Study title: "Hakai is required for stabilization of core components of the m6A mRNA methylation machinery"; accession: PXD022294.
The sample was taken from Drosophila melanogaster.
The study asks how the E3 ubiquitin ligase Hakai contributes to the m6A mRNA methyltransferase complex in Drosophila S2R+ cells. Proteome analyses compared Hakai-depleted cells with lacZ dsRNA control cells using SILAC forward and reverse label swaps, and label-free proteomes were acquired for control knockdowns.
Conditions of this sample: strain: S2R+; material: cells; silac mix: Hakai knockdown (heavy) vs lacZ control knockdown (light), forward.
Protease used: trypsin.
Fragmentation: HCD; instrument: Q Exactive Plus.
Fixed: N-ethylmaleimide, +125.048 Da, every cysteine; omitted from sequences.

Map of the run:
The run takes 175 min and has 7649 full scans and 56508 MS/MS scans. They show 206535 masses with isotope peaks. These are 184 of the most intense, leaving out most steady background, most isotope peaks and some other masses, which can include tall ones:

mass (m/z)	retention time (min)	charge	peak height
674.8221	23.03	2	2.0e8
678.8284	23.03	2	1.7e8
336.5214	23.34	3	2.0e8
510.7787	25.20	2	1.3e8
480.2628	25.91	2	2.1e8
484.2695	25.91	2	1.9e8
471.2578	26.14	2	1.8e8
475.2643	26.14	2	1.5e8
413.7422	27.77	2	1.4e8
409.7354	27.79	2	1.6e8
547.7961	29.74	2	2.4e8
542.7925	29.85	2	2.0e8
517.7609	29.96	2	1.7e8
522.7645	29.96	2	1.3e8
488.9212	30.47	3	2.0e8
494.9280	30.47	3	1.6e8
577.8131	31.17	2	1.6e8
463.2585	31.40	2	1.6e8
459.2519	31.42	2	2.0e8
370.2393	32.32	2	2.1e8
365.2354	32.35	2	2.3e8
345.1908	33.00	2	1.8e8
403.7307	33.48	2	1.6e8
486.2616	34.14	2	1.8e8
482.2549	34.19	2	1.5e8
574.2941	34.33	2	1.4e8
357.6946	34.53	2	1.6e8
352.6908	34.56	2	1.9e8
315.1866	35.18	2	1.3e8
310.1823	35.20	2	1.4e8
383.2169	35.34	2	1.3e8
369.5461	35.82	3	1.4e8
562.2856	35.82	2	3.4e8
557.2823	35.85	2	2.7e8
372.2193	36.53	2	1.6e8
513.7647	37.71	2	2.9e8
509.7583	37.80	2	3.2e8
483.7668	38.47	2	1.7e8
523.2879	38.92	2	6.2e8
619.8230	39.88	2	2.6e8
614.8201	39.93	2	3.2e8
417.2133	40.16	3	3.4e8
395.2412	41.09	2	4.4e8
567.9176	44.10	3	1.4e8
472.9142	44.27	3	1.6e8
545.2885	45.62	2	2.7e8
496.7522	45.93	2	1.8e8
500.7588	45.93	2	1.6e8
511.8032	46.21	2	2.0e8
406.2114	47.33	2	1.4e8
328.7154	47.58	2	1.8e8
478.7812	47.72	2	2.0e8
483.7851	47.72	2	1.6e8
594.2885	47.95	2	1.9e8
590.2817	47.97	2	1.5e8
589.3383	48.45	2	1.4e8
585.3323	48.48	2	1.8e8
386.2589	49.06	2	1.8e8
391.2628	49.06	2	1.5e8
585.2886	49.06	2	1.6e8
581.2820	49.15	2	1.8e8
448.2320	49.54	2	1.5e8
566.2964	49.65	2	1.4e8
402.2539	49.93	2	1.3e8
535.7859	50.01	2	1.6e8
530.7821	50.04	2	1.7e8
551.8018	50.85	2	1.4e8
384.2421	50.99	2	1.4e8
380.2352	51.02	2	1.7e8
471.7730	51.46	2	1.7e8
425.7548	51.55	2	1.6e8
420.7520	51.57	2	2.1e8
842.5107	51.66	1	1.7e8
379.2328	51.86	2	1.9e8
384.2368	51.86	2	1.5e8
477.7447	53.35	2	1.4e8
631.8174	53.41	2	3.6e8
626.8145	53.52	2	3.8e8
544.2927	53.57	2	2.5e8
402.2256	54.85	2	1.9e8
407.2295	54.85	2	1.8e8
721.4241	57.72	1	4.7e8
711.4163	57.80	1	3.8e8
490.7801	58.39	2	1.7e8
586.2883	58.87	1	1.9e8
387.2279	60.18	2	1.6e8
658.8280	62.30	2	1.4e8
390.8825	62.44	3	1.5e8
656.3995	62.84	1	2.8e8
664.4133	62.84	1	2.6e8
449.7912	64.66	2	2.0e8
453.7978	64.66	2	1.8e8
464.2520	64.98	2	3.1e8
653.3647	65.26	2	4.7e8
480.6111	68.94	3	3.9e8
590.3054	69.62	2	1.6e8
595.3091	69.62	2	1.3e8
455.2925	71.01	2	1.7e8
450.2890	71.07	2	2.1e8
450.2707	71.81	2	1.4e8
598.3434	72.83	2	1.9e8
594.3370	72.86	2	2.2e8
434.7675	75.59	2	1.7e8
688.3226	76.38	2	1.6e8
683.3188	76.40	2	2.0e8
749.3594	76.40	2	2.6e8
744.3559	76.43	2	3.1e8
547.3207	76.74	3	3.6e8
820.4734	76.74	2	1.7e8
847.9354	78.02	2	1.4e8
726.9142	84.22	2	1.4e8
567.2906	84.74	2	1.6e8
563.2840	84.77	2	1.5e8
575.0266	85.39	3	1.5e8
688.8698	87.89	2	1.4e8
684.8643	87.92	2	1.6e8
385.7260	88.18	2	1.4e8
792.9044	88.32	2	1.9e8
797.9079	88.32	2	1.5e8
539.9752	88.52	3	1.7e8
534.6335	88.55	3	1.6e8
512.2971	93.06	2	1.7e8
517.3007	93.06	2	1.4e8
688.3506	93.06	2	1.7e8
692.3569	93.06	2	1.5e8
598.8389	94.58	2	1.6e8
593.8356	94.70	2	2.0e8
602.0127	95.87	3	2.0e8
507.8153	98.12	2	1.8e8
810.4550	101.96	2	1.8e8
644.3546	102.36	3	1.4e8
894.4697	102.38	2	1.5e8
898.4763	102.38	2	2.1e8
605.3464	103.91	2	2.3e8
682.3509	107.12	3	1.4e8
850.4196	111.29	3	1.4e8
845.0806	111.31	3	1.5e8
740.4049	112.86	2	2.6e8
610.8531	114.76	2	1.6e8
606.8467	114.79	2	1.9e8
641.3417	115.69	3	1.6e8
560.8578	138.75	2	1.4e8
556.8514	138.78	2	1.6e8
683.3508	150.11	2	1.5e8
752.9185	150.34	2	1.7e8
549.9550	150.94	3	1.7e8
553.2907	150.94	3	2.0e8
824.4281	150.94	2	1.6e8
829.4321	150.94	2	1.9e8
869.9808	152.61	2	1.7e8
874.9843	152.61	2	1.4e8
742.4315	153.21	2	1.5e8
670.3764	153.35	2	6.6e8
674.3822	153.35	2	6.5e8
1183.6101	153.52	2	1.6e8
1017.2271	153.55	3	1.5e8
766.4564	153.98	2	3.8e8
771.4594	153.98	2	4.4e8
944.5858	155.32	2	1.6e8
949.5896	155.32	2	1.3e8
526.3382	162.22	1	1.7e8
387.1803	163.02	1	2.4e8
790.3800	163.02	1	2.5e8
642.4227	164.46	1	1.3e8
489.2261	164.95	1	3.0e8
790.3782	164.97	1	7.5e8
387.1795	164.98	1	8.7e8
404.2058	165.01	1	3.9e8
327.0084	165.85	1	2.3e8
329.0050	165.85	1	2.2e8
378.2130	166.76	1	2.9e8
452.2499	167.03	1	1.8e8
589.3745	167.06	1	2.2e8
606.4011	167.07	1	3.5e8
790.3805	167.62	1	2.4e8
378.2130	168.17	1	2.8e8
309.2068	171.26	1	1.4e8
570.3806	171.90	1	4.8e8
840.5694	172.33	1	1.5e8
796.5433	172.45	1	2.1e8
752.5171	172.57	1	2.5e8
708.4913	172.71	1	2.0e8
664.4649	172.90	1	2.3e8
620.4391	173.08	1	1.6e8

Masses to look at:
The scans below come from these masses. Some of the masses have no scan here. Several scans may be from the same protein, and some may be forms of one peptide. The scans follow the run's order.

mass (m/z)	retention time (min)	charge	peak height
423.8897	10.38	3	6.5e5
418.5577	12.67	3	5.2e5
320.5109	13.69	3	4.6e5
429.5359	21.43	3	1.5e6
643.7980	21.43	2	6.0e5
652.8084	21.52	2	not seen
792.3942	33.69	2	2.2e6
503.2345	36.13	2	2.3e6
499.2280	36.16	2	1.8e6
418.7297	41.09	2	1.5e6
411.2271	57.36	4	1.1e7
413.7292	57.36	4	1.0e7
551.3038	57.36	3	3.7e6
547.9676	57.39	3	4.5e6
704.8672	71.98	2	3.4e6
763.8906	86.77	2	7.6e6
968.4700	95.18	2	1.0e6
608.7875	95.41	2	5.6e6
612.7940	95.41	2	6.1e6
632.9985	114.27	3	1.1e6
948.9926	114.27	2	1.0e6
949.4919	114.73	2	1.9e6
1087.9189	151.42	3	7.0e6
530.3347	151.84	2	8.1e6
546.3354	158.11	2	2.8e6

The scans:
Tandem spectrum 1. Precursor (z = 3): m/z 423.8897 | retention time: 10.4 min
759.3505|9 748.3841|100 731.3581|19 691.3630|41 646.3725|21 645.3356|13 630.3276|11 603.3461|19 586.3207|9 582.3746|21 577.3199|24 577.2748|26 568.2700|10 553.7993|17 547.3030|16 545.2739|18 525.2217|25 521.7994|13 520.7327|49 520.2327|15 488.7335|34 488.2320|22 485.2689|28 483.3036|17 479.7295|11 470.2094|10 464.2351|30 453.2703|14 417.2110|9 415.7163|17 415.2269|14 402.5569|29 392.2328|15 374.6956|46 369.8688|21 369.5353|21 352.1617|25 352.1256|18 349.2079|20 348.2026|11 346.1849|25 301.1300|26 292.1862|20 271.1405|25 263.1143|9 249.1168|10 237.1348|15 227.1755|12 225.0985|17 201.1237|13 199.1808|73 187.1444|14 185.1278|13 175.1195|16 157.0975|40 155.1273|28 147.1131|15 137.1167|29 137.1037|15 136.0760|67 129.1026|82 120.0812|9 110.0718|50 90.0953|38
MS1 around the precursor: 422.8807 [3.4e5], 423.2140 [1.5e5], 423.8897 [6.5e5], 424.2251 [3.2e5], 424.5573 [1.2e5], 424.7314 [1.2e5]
Annotated peaks: y1 +K (147.11), y4 +M(ox)RP (547.30), y5 +V (646.37), y8++ +SHV (485.27), y9++ +H (553.80), y9+++ (369.54), b2 +YH (301.13), b4 +SH (525.22), b4++ (263.11), y1-H2O (129.10), y4-CH4SO (483.30), y5-CH4SO (582.37), y8-CH4SO++ (453.27), y9-CH4SO++ (521.80), precursor-CH4SO+++ (402.56), imm. H (110.07), imm. Y (136.08), y9+++ iso1 (369.87)
Possible identities: {"YHSHVVM(ox)RPK": 0.99}
From: cyclin-dependent kinase (Eip63E, M9PE01)

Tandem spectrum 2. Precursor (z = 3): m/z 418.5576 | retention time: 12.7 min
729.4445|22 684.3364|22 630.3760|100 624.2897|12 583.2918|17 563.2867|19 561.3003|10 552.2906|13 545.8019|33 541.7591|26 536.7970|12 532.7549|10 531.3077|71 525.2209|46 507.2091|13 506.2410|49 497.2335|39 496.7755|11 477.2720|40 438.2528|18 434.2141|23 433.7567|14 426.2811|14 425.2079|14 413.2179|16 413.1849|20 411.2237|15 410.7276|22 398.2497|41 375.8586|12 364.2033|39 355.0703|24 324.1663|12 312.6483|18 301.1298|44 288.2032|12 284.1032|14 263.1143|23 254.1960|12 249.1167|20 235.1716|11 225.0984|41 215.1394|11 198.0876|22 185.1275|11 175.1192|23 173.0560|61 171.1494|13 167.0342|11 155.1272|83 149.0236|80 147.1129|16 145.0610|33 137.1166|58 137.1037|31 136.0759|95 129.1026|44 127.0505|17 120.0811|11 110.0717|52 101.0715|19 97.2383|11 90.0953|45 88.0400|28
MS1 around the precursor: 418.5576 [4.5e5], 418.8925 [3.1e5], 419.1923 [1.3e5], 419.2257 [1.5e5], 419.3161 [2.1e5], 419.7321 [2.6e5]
Relative to scan 1, this peptide measures about 16.00 Da lighter. Shared peaks include scan 1's b2, b4, b4++ and y1. Moved by the same mass, divided by the ion's charge: scan 1's y4 to 531.31, y5 to 630.38, y8++ to 477.27, y9++ to 545.80, y9+++ to 364.20.
Annotated peaks: y1 +K (147.11), y4 +MRP (531.31), y5 +V (630.38), y6 +V (729.44), y7++ +H (433.76), y8++ +S (477.27), y9++ +H (545.80), y9+++ (364.20), b2 +YH (301.13), b4 +SH (525.22), b4++ (263.11), b5 +V (624.29), b5++ (312.65), y1-H2O (129.10), y9-H2O++ (536.80), b4-H2O (507.21), int. SHV (324.17), imm. H (110.07), imm. Y (136.08)
Possible identities: {"YHSHVVMRPK": 0.99}
From: cyclin-dependent kinase (Eip63E, M9PE01)

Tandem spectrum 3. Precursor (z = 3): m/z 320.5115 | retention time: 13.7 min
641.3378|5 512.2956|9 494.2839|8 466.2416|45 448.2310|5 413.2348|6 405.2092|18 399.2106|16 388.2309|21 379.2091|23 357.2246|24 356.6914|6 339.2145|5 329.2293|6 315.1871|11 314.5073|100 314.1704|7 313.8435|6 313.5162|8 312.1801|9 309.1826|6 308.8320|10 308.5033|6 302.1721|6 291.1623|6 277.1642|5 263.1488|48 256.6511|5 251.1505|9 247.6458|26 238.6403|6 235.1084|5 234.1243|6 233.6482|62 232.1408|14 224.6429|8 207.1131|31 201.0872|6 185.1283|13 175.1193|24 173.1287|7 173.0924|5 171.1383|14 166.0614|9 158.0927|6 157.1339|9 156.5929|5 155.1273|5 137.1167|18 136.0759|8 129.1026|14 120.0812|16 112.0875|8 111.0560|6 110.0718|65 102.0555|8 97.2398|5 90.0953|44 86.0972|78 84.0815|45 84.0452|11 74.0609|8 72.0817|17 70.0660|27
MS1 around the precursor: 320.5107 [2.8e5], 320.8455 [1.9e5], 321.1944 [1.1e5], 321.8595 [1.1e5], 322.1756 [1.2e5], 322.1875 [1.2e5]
Annotated peaks: y1 +R (175.12), y2 +G (232.14), y3 +F (379.21), y4 +S (466.24), b3 +RLS (357.22), b4 +H (494.28), b4++ (247.65), b5++ +S (291.16), y1-NH3 (158.09), y4-H2O (448.23), b3-H2O (339.21), b4-H2O++ (238.64), a3 (329.23), precursor-H2O+++ (314.51), int. SF-CO (207.11), int. SF (235.11), imm. L/I (86.10), imm. H (110.07), imm. R-NH3 (112.09), imm. F (120.08)
Possible identities: {"RLSHSFGR": 0.99}
From: cyclin-dependent kinase (Eip63E, M9PE01)

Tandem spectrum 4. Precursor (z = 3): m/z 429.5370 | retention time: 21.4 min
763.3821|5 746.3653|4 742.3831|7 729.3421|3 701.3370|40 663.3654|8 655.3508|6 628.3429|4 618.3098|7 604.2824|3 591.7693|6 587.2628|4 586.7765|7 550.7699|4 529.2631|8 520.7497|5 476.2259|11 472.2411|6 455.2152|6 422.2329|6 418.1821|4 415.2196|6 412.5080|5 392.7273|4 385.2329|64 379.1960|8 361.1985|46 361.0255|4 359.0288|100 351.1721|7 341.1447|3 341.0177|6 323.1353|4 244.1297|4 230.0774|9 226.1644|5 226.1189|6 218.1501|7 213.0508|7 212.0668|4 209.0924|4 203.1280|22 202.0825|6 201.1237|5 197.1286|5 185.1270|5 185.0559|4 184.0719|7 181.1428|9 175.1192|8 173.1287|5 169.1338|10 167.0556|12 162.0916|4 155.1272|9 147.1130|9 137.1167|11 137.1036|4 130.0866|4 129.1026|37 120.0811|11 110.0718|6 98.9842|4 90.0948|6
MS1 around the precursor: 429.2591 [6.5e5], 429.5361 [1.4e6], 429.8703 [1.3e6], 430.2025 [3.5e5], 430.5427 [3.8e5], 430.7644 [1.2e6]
Annotated peaks: y1 +R (175.12), y2 +W (361.20), y3 +D (476.23), y4 +Q (604.28), y5 +P (701.34), y5++ (351.17), y6++ +K (415.22), y7++ +N (472.24), y8++ +N (529.26), y9++ +D (586.78), b2 +ND (230.08), y4-NH3 (587.26), y8-NH3++ (520.75), b2-H2O (212.07), b2-NH3 (213.05), a2 (202.08), int. PQD (341.14)
Possible identities: {"NDNNKPQDWR": 0.99}
From: cyclin-dependent kinase (Eip63E, M9PE01)

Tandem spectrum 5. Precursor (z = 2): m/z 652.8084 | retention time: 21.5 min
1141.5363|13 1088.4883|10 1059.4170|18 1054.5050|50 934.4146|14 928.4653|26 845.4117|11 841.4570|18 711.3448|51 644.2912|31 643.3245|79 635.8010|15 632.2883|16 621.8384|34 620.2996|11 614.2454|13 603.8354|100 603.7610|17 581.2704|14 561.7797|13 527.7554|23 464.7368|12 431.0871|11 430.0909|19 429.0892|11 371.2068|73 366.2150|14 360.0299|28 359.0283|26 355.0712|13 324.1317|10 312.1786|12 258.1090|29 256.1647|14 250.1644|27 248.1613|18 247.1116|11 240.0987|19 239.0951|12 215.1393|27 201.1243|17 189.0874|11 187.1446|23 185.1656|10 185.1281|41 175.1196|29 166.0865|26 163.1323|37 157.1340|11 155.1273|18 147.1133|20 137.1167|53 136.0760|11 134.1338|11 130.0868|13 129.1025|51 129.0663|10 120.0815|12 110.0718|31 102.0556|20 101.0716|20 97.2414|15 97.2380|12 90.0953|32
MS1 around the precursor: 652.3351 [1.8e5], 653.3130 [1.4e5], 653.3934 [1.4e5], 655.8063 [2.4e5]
Annotated peaks: -
Possible identities: no peptide assigned

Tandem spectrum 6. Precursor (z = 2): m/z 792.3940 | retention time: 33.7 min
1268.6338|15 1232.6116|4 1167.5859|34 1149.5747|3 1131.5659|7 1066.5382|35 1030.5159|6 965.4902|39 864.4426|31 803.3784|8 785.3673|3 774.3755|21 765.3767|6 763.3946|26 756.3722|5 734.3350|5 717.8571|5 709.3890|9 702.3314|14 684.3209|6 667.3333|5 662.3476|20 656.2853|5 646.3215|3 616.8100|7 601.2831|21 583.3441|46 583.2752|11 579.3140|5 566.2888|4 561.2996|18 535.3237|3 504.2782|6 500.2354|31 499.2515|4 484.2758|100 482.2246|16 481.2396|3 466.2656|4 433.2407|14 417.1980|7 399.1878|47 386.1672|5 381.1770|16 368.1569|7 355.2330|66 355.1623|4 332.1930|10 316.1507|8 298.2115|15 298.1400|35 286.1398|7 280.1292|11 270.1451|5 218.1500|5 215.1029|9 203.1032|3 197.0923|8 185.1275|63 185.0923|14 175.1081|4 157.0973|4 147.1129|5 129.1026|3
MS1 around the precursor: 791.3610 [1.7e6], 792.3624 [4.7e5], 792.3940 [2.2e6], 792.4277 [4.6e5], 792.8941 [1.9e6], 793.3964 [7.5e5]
Annotated peaks: y1 +K (147.11), y2 +A (218.15), y3 +N (332.19), y4 +T (433.24), y5 +A (504.28), y6 +G (561.30), y7 +T (662.35), y8 +T (763.39), y9 +T (864.44), y10 +T (965.49), y11 +T (1066.54), y12 +T (1167.59), y13 +T (1268.63), b2 +(ac)-AT (215.10), b3 +T (316.15), b4 +T (417.20), y1-H2O (129.10), y12-H2O (1149.57), b2-H2O (197.09), b3-H2O (298.14), b4-H2O (399.19), b5-H2O (500.24), b6-H2O (601.28), b7-H2O (702.33), b8-H2O (803.38), int. TT-CO (175.11), int. TT-H2O (185.09), int. TT (203.10)
Possible identities: {"(ac)-ATTTTTTTTTGATNAK": 0.99}
From: cyclin-dependent kinase (Eip63E, M9PE01)

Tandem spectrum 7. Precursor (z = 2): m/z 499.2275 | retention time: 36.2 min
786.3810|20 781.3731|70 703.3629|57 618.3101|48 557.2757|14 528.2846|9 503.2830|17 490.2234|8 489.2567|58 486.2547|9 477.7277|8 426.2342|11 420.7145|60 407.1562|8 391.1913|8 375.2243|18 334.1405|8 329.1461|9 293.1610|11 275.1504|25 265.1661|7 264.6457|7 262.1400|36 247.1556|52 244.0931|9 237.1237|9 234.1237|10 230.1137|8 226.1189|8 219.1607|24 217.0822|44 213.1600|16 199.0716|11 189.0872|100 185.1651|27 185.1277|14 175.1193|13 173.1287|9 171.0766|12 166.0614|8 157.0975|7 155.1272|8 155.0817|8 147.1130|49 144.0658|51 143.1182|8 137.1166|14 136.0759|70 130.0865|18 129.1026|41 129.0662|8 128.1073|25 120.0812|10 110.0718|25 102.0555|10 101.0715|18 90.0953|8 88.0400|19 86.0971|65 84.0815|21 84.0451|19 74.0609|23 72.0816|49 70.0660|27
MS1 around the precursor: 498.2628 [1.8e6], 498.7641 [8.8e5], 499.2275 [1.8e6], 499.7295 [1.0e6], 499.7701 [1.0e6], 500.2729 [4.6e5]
Annotated peaks: y1 +K (147.11), y2 +D (262.14), y3 +L (375.22), y4 +Q (503.28), y5 +D (618.31), y6 +Y (781.37), y6++ (391.19), b2 +DT (217.08), y1-H2O (129.10), y1-NH3 (130.09), y4-NH3 (486.25), b2-H2O (199.07), a1 (88.04), a2 (189.09), precursor-H2O++ (490.22), int. YDQ (407.16), imm. T (74.06), imm. Q-NH3 (84.05), imm. K-NH3 (84.08), imm. L/I (86.10), imm. Q (101.07), imm. Y (136.08)
Possible identities: {"DTYDQLDK": 0.98}
From: cyclin-dependent kinase (Eip63E, M9PE01)

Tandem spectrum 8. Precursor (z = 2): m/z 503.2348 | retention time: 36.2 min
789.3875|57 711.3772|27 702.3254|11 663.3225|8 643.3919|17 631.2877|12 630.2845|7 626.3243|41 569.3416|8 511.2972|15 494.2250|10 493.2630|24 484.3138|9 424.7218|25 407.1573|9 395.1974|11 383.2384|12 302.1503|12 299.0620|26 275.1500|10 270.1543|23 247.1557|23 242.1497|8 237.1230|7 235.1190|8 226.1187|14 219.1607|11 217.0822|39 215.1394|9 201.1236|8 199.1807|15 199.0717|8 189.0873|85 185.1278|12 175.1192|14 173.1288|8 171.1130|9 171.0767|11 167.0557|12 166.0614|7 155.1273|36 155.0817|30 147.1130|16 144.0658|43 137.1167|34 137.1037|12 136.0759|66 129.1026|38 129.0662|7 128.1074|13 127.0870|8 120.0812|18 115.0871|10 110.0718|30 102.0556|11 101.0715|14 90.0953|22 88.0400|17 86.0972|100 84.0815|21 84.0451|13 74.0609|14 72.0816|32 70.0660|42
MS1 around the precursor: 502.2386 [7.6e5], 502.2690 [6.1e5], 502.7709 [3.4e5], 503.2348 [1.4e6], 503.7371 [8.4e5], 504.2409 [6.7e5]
Compared with scan 7, the neutral mass is about 8.01 Da heavier. The peaks in common include that scan's b2. Shifted by that mass: that scan's y1 to 155.13, y2 to 270.15, y3 to 383.24, y4 to 511.30, y5 to 626.32.
Annotated peaks: y1 +K(+8) (155.13), y2 +D (270.15), y3 +L (383.24), y4 +Q (511.30), y5 +D (626.32), y6 +Y (789.39), y6++ (395.20), b2 +DT (217.08), y1-H2O (137.12), b2-H2O (199.07), a1 (88.04), a2 (189.09), precursor-H2O++ (494.23), int. YDQ (407.16), imm. T (74.06), imm. Q-NH3 (84.05), imm. L/I (86.10), imm. Q (101.07), imm. Y (136.08)
Possible identities: {"DTYDQLDK(+8)": 0.99}
From: cyclin-dependent kinase (Eip63E, M9PE01)

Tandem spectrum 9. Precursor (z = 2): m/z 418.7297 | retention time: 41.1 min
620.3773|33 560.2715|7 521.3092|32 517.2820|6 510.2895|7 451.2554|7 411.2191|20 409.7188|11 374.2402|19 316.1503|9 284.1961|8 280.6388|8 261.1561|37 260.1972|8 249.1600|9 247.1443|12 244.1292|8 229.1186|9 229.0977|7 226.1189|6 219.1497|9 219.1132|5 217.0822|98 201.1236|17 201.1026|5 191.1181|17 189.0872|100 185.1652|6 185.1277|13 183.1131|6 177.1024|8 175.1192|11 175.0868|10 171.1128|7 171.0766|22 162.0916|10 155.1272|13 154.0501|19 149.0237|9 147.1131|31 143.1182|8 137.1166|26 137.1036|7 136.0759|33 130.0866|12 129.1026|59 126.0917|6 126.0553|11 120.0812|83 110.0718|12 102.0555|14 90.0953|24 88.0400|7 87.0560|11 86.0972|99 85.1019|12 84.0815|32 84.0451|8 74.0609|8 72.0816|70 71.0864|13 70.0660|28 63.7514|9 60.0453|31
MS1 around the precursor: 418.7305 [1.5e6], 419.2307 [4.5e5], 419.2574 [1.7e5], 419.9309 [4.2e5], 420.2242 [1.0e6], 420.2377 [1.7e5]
Annotated peaks: y1 +K (147.11), y2 +N (261.16), y3 +L (374.24), y4 +F (521.31), y5 +V (620.38), b2 +SE (217.08), b3 +V (316.15), y1-H2O (129.10), y1-NH3 (130.09), y2-NH3 (244.13), a1 (60.05), a2 (189.09), int. EV-CO (201.12), int. VF-CO (219.15), int. EV (229.12), int. VF (247.14), imm. V (72.08), imm. E-H2O (84.05), imm. K-NH3 (84.08), imm. L/I (86.10), imm. N (87.06), imm. E (102.06), imm. F (120.08)
Possible identities: {"SEVFLNK": 0.99}
From: cyclin-dependent kinase (Eip63E, M9PE01)

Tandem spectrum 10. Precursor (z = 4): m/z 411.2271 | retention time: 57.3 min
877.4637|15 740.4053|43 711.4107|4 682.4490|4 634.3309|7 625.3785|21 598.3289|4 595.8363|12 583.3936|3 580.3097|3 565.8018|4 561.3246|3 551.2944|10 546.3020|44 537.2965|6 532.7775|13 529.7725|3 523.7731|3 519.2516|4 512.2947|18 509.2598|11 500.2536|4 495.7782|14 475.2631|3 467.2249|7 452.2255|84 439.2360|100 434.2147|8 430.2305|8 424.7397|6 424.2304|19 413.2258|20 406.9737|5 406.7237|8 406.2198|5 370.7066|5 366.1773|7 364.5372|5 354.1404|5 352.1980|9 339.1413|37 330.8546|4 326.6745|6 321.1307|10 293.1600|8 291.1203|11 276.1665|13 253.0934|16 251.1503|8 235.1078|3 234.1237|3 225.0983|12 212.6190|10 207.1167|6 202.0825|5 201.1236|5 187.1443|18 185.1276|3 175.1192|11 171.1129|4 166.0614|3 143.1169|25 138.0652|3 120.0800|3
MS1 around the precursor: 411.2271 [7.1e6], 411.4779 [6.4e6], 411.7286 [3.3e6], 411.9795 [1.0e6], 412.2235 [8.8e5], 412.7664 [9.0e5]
Annotated peaks: y1 +R (175.12), y2 +T (276.17), y3 +H (413.23), y3++ (207.12), y4 +V (512.29), y5 +I (625.38), y6 +D (740.41), y6++ (370.71), y7 +H (877.46), y7++ (439.24), y7+++ (293.16), y8++ +L (495.78), y8+++ (330.85), y9++ +T (546.30), y9+++ (364.54), y10++ +V (595.84), b2 +HS (225.10), b3 +N (339.14), b4 +I (452.23), b5 +V (551.29), b6++ +T (326.67), b9++ +LHD (509.26), b10++ +I (565.80), y7-H2O++ (430.23), y9-H2O++ (537.30), b3-H2O (321.13), b4-H2O (434.21), b6-H2O (634.33), b9-H2O++ (500.25), a4 (424.23), precursor-H2O++++ (406.72), precursor-NH3++++ (406.97), int. VT (201.12), int. SN (202.08), int. LH (251.15), int. HD (253.09), int. TLH (352.20), int. LHD (366.18), int. TLHD (467.22)
Possible identities: {"HSNIVTLHDIVHTR": 0.99}
From: cyclin-dependent kinase (Eip63E, M9PE01)

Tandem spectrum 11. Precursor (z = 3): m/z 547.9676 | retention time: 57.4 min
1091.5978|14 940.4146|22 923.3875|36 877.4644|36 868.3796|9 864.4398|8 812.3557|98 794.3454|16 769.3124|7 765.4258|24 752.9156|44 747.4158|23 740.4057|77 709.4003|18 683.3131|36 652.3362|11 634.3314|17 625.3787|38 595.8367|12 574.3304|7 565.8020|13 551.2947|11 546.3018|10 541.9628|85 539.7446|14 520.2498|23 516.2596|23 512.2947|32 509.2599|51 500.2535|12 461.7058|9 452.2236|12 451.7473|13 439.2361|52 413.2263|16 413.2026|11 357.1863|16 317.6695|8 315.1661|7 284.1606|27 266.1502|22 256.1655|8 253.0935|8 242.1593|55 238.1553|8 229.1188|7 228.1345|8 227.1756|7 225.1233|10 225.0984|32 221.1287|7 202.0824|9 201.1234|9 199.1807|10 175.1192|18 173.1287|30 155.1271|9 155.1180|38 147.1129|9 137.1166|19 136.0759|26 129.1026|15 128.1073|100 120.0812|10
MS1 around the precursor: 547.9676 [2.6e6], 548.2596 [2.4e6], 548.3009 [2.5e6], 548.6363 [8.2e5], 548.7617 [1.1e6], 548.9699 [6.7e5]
The same neutral mass as scan 10, at another charge and at about the same time. Shared peaks include scan 10's y3, y4, y5, y6, y7, y7++, y9++ and y10++.
Annotated peaks: y1 +R (175.12), y3 +HT (413.23), y4 +V (512.29), y5 +I (625.38), y6 +D (740.41), y7 +H (877.46), y7++ (439.24), y9 +TL (1091.60), y9++ (546.30), y10++ +V (595.84), y12++ +NI (709.40), y13++ +S (752.92), b2 +HS (225.10), b4 +NI (452.22), b5 +V (551.29), b6 +T (652.34), b7 +L (765.43), b8++ +H (451.75), b9++ +D (509.26), b10++ +I (565.80), b6-H2O (634.33), b6-H2O++ (317.67), b7-H2O (747.42), b9-H2O++ (500.25), precursor-H2O+++ (541.96), int. VT-CO (173.13), int. VT (201.12), int. SN (202.08), int. NI (228.13), int. DI (229.12), int. HD (253.09), int. SNI (315.17)
Possible identities: {"HSNIVTLHDIVHTR": 0.99}
From: cyclin-dependent kinase (Eip63E, M9PE01)

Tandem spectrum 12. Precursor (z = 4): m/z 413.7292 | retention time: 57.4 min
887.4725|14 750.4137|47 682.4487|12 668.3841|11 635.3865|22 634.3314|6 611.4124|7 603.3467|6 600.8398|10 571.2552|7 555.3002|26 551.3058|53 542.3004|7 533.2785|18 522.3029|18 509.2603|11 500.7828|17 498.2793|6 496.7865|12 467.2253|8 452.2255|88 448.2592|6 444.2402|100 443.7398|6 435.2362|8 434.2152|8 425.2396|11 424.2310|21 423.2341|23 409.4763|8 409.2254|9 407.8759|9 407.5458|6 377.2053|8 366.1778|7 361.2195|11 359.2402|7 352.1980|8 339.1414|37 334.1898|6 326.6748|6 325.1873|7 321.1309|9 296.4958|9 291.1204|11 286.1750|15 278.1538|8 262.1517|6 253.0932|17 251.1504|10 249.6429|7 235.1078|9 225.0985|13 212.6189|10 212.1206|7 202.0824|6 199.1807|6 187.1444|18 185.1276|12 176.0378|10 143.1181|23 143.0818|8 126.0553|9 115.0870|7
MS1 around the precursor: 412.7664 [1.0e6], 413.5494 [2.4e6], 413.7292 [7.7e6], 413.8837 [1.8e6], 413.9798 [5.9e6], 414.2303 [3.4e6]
Relative to scan 11, this peptide measures about 10.01 Da heavier. Recurring here: that scan's b2, b4 and b9++. Shifted by that mass: scan 11's y1 to 185.13, y3 to 423.23, y4 to 522.30, y5 to 635.39, y6 to 750.41.
Annotated peaks: y1 +R(+10) (185.13), y2 +T (286.18), y3 +H (423.23), y3++ (212.12), y4 +V (522.30), y5 +I (635.39), y6 +D (750.41), y7 +H (887.47), y7++ (444.24), y7+++ (296.50), y8++ +L (500.78), y8+++ (334.19), y9++ +T (551.31), y10++ +V (600.84), b2 +HS (225.10), b3 +N (339.14), b4 +I (452.23), b6++ +VT (326.67), b9++ +LHD (509.26), y7-H2O++ (435.24), y9-H2O++ (542.30), b3-H2O (321.13), b4-H2O (434.22), b5-H2O (533.28), b6-H2O (634.33), a4 (424.23), precursor-H2O++++ (409.23), precursor-NH3++++ (409.48), int. SN (202.08), int. LH (251.15), int. HD (253.09), int. TLH (352.20), int. LHD (366.18), int. TLHD (467.23)
Possible identities: {"HSNIVTLHDIVHTR(+10)": 0.99}
From: cyclin-dependent kinase (Eip63E, M9PE01)

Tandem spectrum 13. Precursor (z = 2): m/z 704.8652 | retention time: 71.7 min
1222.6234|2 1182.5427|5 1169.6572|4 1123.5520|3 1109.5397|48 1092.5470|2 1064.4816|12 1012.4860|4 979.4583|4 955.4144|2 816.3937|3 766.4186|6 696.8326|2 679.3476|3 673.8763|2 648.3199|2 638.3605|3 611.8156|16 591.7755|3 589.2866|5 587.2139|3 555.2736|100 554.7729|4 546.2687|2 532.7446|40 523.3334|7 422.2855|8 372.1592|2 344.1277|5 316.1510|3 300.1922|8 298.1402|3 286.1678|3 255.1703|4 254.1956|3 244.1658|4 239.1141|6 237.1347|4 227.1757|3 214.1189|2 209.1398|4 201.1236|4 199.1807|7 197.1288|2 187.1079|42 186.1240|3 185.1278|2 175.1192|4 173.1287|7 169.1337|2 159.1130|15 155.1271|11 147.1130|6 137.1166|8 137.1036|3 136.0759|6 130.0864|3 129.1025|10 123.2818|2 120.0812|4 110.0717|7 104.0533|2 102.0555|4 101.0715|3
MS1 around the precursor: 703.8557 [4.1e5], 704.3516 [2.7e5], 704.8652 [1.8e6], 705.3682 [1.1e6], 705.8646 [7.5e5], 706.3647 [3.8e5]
Annotated peaks: -
Possible identities: unassigned

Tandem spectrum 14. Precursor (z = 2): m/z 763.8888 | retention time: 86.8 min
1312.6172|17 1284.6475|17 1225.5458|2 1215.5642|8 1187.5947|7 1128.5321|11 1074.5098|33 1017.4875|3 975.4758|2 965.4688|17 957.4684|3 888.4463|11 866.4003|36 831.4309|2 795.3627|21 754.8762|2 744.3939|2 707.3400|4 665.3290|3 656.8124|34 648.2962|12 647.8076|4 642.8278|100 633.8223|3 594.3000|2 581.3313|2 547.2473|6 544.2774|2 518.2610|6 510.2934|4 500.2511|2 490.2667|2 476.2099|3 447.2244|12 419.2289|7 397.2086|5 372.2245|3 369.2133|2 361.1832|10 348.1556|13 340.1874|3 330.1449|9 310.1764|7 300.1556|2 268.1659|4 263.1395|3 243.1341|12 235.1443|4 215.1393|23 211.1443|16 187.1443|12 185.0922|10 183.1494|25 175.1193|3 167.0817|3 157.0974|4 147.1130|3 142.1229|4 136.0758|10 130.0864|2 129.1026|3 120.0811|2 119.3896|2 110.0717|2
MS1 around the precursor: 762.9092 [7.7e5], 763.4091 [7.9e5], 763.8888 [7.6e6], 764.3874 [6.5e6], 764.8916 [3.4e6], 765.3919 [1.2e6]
Annotated peaks: y1 +K (147.11), y2 +Y (310.18), y5 +ATV (581.33), y6 +Y (744.39), y7 +S (831.43), y8 +G (888.45), y10 +GE (1074.51), y11 +L (1187.59), y11++ (594.30), y12 +P (1284.65), y12++ (642.83), b2 +LE (243.13), b3 +P (340.19), b5 +LG (510.29), b10 (1017.49), y1-H2O (129.10), y1-NH3 (130.09), y12-H2O++ (633.82), a2 (215.14), int. PL-CO (183.15), int. PL (211.14), int. VY-CO (235.14), int. VY (263.14), int. PLG (268.17), int. LGE (300.16), int. EPLG (397.21), imm. Y (136.08)
Possible identities: {"LEPLGEGSYATVYK": 0.90}
From: cyclin-dependent kinase (Eip63E, M9PE01)
Probably co-isolated: ITPSYVAFTADGER, 2+, precursor 763.88. Ions: y1 (175.12), y3 (361.18), y4 (476.21), y5 (547.25), y6 (648.30), y7 (795.36), y8 (866.40), y9 (965.47), y10 (1128.53), y11 (1215.56), y12 (1312.62)

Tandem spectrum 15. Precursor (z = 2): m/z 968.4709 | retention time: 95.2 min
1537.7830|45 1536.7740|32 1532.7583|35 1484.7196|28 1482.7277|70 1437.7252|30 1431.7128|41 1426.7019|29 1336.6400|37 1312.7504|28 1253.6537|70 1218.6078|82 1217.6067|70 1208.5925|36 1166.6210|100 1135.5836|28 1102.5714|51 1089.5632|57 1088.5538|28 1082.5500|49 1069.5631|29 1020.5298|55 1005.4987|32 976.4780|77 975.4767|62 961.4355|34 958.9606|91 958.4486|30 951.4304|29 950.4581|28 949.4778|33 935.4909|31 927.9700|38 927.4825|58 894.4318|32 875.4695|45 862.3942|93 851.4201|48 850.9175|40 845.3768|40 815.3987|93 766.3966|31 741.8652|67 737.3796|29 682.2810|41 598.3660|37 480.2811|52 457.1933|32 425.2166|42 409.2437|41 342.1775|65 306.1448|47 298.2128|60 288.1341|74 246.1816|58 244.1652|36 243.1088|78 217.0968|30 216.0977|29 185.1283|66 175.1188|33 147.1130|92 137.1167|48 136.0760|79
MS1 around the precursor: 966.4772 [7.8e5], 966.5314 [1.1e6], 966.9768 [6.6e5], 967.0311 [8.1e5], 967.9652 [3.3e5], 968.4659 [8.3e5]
Annotated peaks: y1 +K (147.11), y2 +V (246.18), y3 +Y (409.24), y4 +A (480.28), y6 +QE (737.38), y9 +FGK (1069.56), y10 +P (1166.62), y11 +S (1253.65), y14 +GGD (1482.73), y14++ (741.87), y15++ +F (815.40), y16++ +A (850.92), y17++ +S (894.43), b3 +FSA (306.14), b7 (682.28), b16++ (845.38), b2-H2O (217.10), b3-H2O (288.13), precursor-H2O++ (958.96), imm. Y (136.08), y16++ iso1 (851.42)
Possible identities: {"FSAFGGDSPFGKQEAYVK picked at isotope +1": 0.99}
From: cyclin-dependent kinase (Eip63E, M9PE01)

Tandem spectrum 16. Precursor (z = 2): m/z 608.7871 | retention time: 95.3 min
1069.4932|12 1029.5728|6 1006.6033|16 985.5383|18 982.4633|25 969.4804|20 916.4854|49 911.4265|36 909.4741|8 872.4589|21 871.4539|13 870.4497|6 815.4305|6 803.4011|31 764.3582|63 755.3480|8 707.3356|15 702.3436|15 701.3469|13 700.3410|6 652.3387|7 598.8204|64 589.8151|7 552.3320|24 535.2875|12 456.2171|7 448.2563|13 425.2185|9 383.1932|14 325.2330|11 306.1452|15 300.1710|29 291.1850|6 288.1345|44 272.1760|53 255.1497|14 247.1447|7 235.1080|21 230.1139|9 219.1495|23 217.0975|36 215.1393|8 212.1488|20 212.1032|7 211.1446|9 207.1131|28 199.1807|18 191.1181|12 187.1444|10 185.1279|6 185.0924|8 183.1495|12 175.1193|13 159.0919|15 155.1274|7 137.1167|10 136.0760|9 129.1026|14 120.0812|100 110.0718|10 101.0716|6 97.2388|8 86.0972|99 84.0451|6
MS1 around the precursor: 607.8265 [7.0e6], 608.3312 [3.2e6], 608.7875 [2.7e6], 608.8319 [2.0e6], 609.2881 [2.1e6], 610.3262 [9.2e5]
Annotated peaks: y4 (448.26), y5 +S (535.29), y7 +GD (707.34), y8 +G (764.36), y9 +F (911.43), y9++ (456.22), y10 +A (982.46), y11 +S (1069.49), b2 +FS (235.11), b3 +A (306.15), y1-H2O (129.10), b2-H2O (217.10), b3-H2O (288.13), a2 (207.11), imm. F (120.08)
Possible identities: {"FSAFGGDSPFGK": 0.99}
From: cyclin-dependent kinase (Eip63E, M9PE01)

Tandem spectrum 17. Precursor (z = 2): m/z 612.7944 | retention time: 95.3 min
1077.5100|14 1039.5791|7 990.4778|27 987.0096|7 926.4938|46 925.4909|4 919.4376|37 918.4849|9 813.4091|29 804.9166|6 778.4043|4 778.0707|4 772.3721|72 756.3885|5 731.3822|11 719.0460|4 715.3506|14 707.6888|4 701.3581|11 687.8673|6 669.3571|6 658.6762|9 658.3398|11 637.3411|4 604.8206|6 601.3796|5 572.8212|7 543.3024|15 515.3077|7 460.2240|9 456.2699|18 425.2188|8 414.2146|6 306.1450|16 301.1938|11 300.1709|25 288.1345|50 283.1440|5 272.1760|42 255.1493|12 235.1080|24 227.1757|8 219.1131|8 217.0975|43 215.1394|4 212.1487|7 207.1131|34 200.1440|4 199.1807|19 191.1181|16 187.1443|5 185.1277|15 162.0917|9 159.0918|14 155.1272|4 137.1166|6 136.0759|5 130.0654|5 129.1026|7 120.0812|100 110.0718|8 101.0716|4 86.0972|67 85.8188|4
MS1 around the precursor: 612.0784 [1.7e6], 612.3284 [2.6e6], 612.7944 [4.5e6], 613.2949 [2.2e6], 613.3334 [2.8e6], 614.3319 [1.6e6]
Relative to scan 16, the neutral mass is about 8.01 Da heavier. Recurring here: that scan's b2 and b3. Moved by the same mass: that scan's y4 to 456.27, y5 to 543.30, y7 to 715.35, y8 to 772.37, y9 to 919.44.
Annotated peaks: y1 +K(+8) (155.13), y2 +G (212.15), y4 +PF (456.27), y5 +S (543.30), y7 +GD (715.35), y8 +G (772.37), y9 +F (919.44), y9++ (460.22), y10 +A (990.48), y11 +S (1077.51), b2 +FS (235.11), b3 +A (306.15), y1-H2O (137.12), b2-H2O (217.10), b3-H2O (288.13), a2 (207.11), int. AF-CO (191.12), int. AF (219.11), imm. F (120.08)
Possible identities: {"FSAFGGDSPFGK(+8)": 0.99}
From: cyclin-dependent kinase (Eip63E, M9PE01)

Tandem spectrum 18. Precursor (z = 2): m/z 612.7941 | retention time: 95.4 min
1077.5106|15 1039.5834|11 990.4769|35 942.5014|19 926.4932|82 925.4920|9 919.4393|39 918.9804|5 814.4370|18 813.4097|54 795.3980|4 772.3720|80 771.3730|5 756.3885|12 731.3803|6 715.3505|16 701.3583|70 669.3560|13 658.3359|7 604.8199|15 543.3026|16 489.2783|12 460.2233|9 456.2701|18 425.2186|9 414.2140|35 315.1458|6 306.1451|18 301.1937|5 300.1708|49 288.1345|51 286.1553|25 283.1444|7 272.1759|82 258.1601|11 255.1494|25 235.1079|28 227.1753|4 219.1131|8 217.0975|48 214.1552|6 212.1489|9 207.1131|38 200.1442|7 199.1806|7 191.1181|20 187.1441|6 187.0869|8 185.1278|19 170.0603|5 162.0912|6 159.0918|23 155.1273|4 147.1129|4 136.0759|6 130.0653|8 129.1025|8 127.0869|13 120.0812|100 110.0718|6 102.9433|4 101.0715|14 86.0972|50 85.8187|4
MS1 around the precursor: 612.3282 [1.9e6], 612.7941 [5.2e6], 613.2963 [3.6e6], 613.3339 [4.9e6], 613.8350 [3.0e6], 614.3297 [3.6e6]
Same precursor as scan 17 and at about the same time. Shared peaks include that scan's y4, y5, y7, y8, y9, y9++, y10 and y11.
Annotated peaks: y1 +K(+8) (155.13), y2 +G (212.15), y4 +PF (456.27), y5 +S (543.30), y7 +GD (715.35), y8 +G (772.37), y9 +F (919.44), y9++ (460.22), y10 +A (990.48), y11 +S (1077.51), b2 +FS (235.11), b3 +A (306.15), b2-H2O (217.10), b3-H2O (288.13), a2 (207.11), imm. F (120.08)
Possible identities: {"FSAFGGDSPFGK(+8)": 0.99}
From: cyclin-dependent kinase (Eip63E, M9PE01)

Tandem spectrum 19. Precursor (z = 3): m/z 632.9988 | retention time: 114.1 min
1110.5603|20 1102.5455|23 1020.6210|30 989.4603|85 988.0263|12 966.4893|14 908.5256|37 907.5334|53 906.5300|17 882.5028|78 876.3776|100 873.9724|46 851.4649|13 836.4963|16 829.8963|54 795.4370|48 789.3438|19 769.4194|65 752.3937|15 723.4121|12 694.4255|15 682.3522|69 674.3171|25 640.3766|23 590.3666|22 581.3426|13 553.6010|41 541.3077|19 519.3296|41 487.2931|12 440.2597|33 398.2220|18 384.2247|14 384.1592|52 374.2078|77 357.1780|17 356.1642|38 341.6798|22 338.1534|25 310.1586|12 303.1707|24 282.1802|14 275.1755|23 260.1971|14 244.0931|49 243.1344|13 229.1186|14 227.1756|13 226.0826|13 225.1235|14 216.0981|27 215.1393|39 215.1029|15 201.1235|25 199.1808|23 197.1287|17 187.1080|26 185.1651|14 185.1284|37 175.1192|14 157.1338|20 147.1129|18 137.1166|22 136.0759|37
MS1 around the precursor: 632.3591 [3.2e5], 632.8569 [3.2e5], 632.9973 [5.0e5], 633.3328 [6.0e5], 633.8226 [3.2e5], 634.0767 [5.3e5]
Annotated peaks: y1 +K (147.11), y2 +L (260.20), y5 +CGE (674.32), y6 +D (789.34), y7 +S (876.38), y8 +I (989.46), y9 +L (1102.55), b2 +DV (215.10), b6 (682.35), b6++ (341.68), b7 +L (795.44), b7++ (398.22), b8 +L (908.53), a2 (187.11)
Possible identities: {"DVKPQNLLISDCGELK": 0.99}
From: cyclin-dependent kinase (Eip63E, M9PE01)

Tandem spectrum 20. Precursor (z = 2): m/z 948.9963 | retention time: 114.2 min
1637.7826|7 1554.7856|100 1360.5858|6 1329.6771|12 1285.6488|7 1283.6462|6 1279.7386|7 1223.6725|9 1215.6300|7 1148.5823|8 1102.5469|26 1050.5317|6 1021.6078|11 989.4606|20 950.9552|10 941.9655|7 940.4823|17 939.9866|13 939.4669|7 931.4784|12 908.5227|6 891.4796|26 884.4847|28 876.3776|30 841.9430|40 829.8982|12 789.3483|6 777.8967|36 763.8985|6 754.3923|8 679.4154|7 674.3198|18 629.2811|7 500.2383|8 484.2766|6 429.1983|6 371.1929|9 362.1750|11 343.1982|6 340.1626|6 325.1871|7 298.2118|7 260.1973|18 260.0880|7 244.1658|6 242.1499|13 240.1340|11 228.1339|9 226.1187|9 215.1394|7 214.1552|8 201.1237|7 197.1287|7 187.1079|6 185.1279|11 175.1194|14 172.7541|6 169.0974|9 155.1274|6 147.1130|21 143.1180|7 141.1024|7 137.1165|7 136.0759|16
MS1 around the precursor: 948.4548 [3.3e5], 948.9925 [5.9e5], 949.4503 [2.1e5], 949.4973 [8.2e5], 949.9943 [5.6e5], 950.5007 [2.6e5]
The same neutral mass as scan 19, in a different charge state and at about the same time. The peaks in common include scan 19's b8, y1, y2, y5, y6, y7, y8 and y9.
Annotated peaks: y1 +K (147.11), y2 +L (260.20), y5 +CGE (674.32), y6 +D (789.35), y7 +S (876.38), y8 +I (989.46), y9 +L (1102.55), y10 +L (1215.63), y11 +N (1329.68), y13 +PQ (1554.79), y13++ (777.90), y14++ +K (841.94), y15++ +V (891.48), b3 +DVK (343.20), b8 (908.52), b9 +I (1021.61), b11 +SD (1223.67), b14 +CGE (1637.78), b3-H2O (325.19), a2 (187.11), precursor-H2O++ (939.99), precursor-NH3++ (940.48), int. IS (201.12), int. PQ (226.12), int. NL (228.13), int. PQN (340.16), int. PQNLLI (679.42)
Possible identities: {"DVKPQNLLISDCGELK": 0.99}
From: cyclin-dependent kinase (Eip63E, M9PE01)

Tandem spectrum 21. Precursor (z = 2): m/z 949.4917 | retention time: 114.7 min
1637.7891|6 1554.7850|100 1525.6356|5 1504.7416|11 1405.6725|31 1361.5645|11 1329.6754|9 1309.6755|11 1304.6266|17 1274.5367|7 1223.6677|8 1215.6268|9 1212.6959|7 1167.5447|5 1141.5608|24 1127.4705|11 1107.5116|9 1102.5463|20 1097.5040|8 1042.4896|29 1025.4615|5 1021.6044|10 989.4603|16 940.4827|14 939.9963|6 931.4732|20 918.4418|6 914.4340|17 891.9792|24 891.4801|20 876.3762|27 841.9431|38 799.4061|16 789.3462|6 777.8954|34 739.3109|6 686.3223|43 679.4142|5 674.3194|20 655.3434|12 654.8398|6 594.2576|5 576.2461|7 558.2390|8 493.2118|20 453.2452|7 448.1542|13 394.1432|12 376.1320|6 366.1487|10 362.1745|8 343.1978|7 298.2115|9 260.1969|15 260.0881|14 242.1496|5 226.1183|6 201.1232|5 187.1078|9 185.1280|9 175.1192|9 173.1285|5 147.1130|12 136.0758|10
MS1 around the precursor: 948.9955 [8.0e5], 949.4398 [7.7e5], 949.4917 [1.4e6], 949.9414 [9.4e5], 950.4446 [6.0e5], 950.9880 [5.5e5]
Annotated peaks: y1 +K (147.11), y2 +L (260.20), y5 +CGE (674.32), y6 +D (789.35), y7 +S (876.38), y8 +I (989.46), y9 +L (1102.55), y10 +L (1215.63), y11 +N (1329.68), y13 +PQ (1554.79), y13++ (777.90), y14++ +K (841.94), y15++ +V (891.48), b3 +DVK (343.20), b9 (1021.60), b11 +SD (1223.67), b14 +CGE (1637.79), a2 (187.11), precursor-NH3++ (940.48), int. IS-CO (173.13), int. IS (201.12), int. PQ (226.12), int. PQNL (453.25), int. PQNLLI (679.41), y15++ iso1 (891.98)
Possible identities: {"DVKPQNLLISDCGELK picked at isotope +1": 0.99}
From: cyclin-dependent kinase (Eip63E, M9PE01)

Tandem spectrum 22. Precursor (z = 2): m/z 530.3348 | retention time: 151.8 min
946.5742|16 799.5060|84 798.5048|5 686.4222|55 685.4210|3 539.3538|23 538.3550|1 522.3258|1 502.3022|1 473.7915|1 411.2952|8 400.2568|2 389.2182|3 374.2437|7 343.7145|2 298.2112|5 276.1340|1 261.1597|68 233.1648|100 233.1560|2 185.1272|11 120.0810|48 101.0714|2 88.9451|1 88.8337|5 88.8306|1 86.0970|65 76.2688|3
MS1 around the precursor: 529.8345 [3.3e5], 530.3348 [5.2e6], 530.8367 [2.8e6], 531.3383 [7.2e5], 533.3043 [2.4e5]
Annotated peaks: y1 +R(+10) (185.13), y2 +L (298.21), y3 +L (411.30), y4 +Q (539.35), y5 +F (686.42), y5++ (343.71), y6 +L (799.51), y6++ (400.26), y7 +F (946.57), y7++ (473.79), b2 +LF (261.16), b3 +L (374.24), y4-NH3 (522.33), a2 (233.16), int. FQ (276.13), int. LFQ (389.22), int. LFQL (502.30), imm. L/I (86.10), imm. Q (101.07), imm. F (120.08)
Possible identities: {"LFLFQLLR(+10)": 0.99}
From: cyclin-dependent kinase (Eip63E, M9PE01)

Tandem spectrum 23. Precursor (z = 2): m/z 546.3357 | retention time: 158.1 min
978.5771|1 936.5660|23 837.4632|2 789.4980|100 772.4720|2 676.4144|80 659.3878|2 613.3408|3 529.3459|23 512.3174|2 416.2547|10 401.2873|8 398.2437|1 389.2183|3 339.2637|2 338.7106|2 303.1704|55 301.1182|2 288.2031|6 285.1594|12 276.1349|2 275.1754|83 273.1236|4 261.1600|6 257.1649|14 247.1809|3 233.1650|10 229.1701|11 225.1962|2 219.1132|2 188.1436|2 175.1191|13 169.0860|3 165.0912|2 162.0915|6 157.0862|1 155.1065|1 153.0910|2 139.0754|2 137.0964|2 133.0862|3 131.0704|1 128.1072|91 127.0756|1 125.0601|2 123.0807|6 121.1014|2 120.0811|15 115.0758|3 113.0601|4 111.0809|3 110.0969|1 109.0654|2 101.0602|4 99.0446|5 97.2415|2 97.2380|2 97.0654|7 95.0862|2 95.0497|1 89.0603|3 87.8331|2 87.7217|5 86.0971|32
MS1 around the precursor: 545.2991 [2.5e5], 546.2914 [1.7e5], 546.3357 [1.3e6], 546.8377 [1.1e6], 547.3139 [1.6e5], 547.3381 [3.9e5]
Annotated peaks: y1 +R (175.12), y2 +L (288.20), y3 +L (401.29), y4 +Q (529.35), y5 +F (676.41), y5++ (338.71), y6 +L (789.50), y7 +F (936.57), b2 +(ac)-LF (303.17), b3 +L (416.25), y4-NH3 (512.32), y5-NH3 (659.39), y6-NH3 (772.47), b2-H2O (285.16), b3-H2O (398.24), a1 (128.11), a2 (275.18), int. FL-CO (233.17), int. FL (261.16), int. FQ (276.13), int. LFQ (389.22), imm. L/I (86.10), imm. F (120.08)
Possible identities: {"(ac)-LFLFQLLR": 0.75}
From: cyclin-dependent kinase (Eip63E, M9PE01), if the peptide is right

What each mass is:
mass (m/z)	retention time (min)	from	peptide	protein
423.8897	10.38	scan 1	YHSHVVM(ox)RPK	Eip63E
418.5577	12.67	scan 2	YHSHVVMRPK	Eip63E
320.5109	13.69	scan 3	RLSHSFGR	Eip63E
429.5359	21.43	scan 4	NDNNKPQDWR	Eip63E
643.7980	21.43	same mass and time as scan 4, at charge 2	NDNNKPQDWR	Eip63E
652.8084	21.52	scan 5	unknown	-
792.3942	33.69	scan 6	(ac)-ATTTTTTTTTGATNAK	Eip63E
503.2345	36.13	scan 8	DTYDQLDK(+8)	Eip63E
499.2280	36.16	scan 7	DTYDQLDK	Eip63E
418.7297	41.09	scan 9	SEVFLNK	Eip63E
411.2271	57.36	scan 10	HSNIVTLHDIVHTR	Eip63E
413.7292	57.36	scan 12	HSNIVTLHDIVHTR(+10)	Eip63E
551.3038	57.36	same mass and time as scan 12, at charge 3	HSNIVTLHDIVHTR(+10)	Eip63E
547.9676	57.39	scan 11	HSNIVTLHDIVHTR	Eip63E
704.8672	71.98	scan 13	unknown	-
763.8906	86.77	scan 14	LEPLGEGSYATVYK	Eip63E
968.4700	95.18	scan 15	FSAFGGDSPFGKQEAYVK picked at isotope +1	Eip63E
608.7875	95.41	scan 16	FSAFGGDSPFGK	Eip63E
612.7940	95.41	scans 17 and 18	FSAFGGDSPFGK(+8)	Eip63E
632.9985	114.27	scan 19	DVKPQNLLISDCGELK	Eip63E
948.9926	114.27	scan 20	DVKPQNLLISDCGELK	Eip63E
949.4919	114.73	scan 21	DVKPQNLLISDCGELK picked at isotope +1	Eip63E
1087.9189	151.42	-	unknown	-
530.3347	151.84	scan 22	LFLFQLLR(+10)	Eip63E
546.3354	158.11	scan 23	(ac)-LFLFQLLR (uncertain)	Eip63E, if the peptide is right

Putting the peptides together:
- Scans 1, 2, 3, 4, 6, 7, 8, 9, 10, 11, 12, 14, 15, 16, 17, 18, 19, 20, 21 and 22: 12 peptides of cyclin-dependent kinase (Eip63E, M9PE01). These scans cover residues 2-17, 36-43, 115-124, 158-167, 174-180, 190-221, 260-273, 305-312, 326-341 and 407-414 of its 538 residues. Scan 23 may belong here too.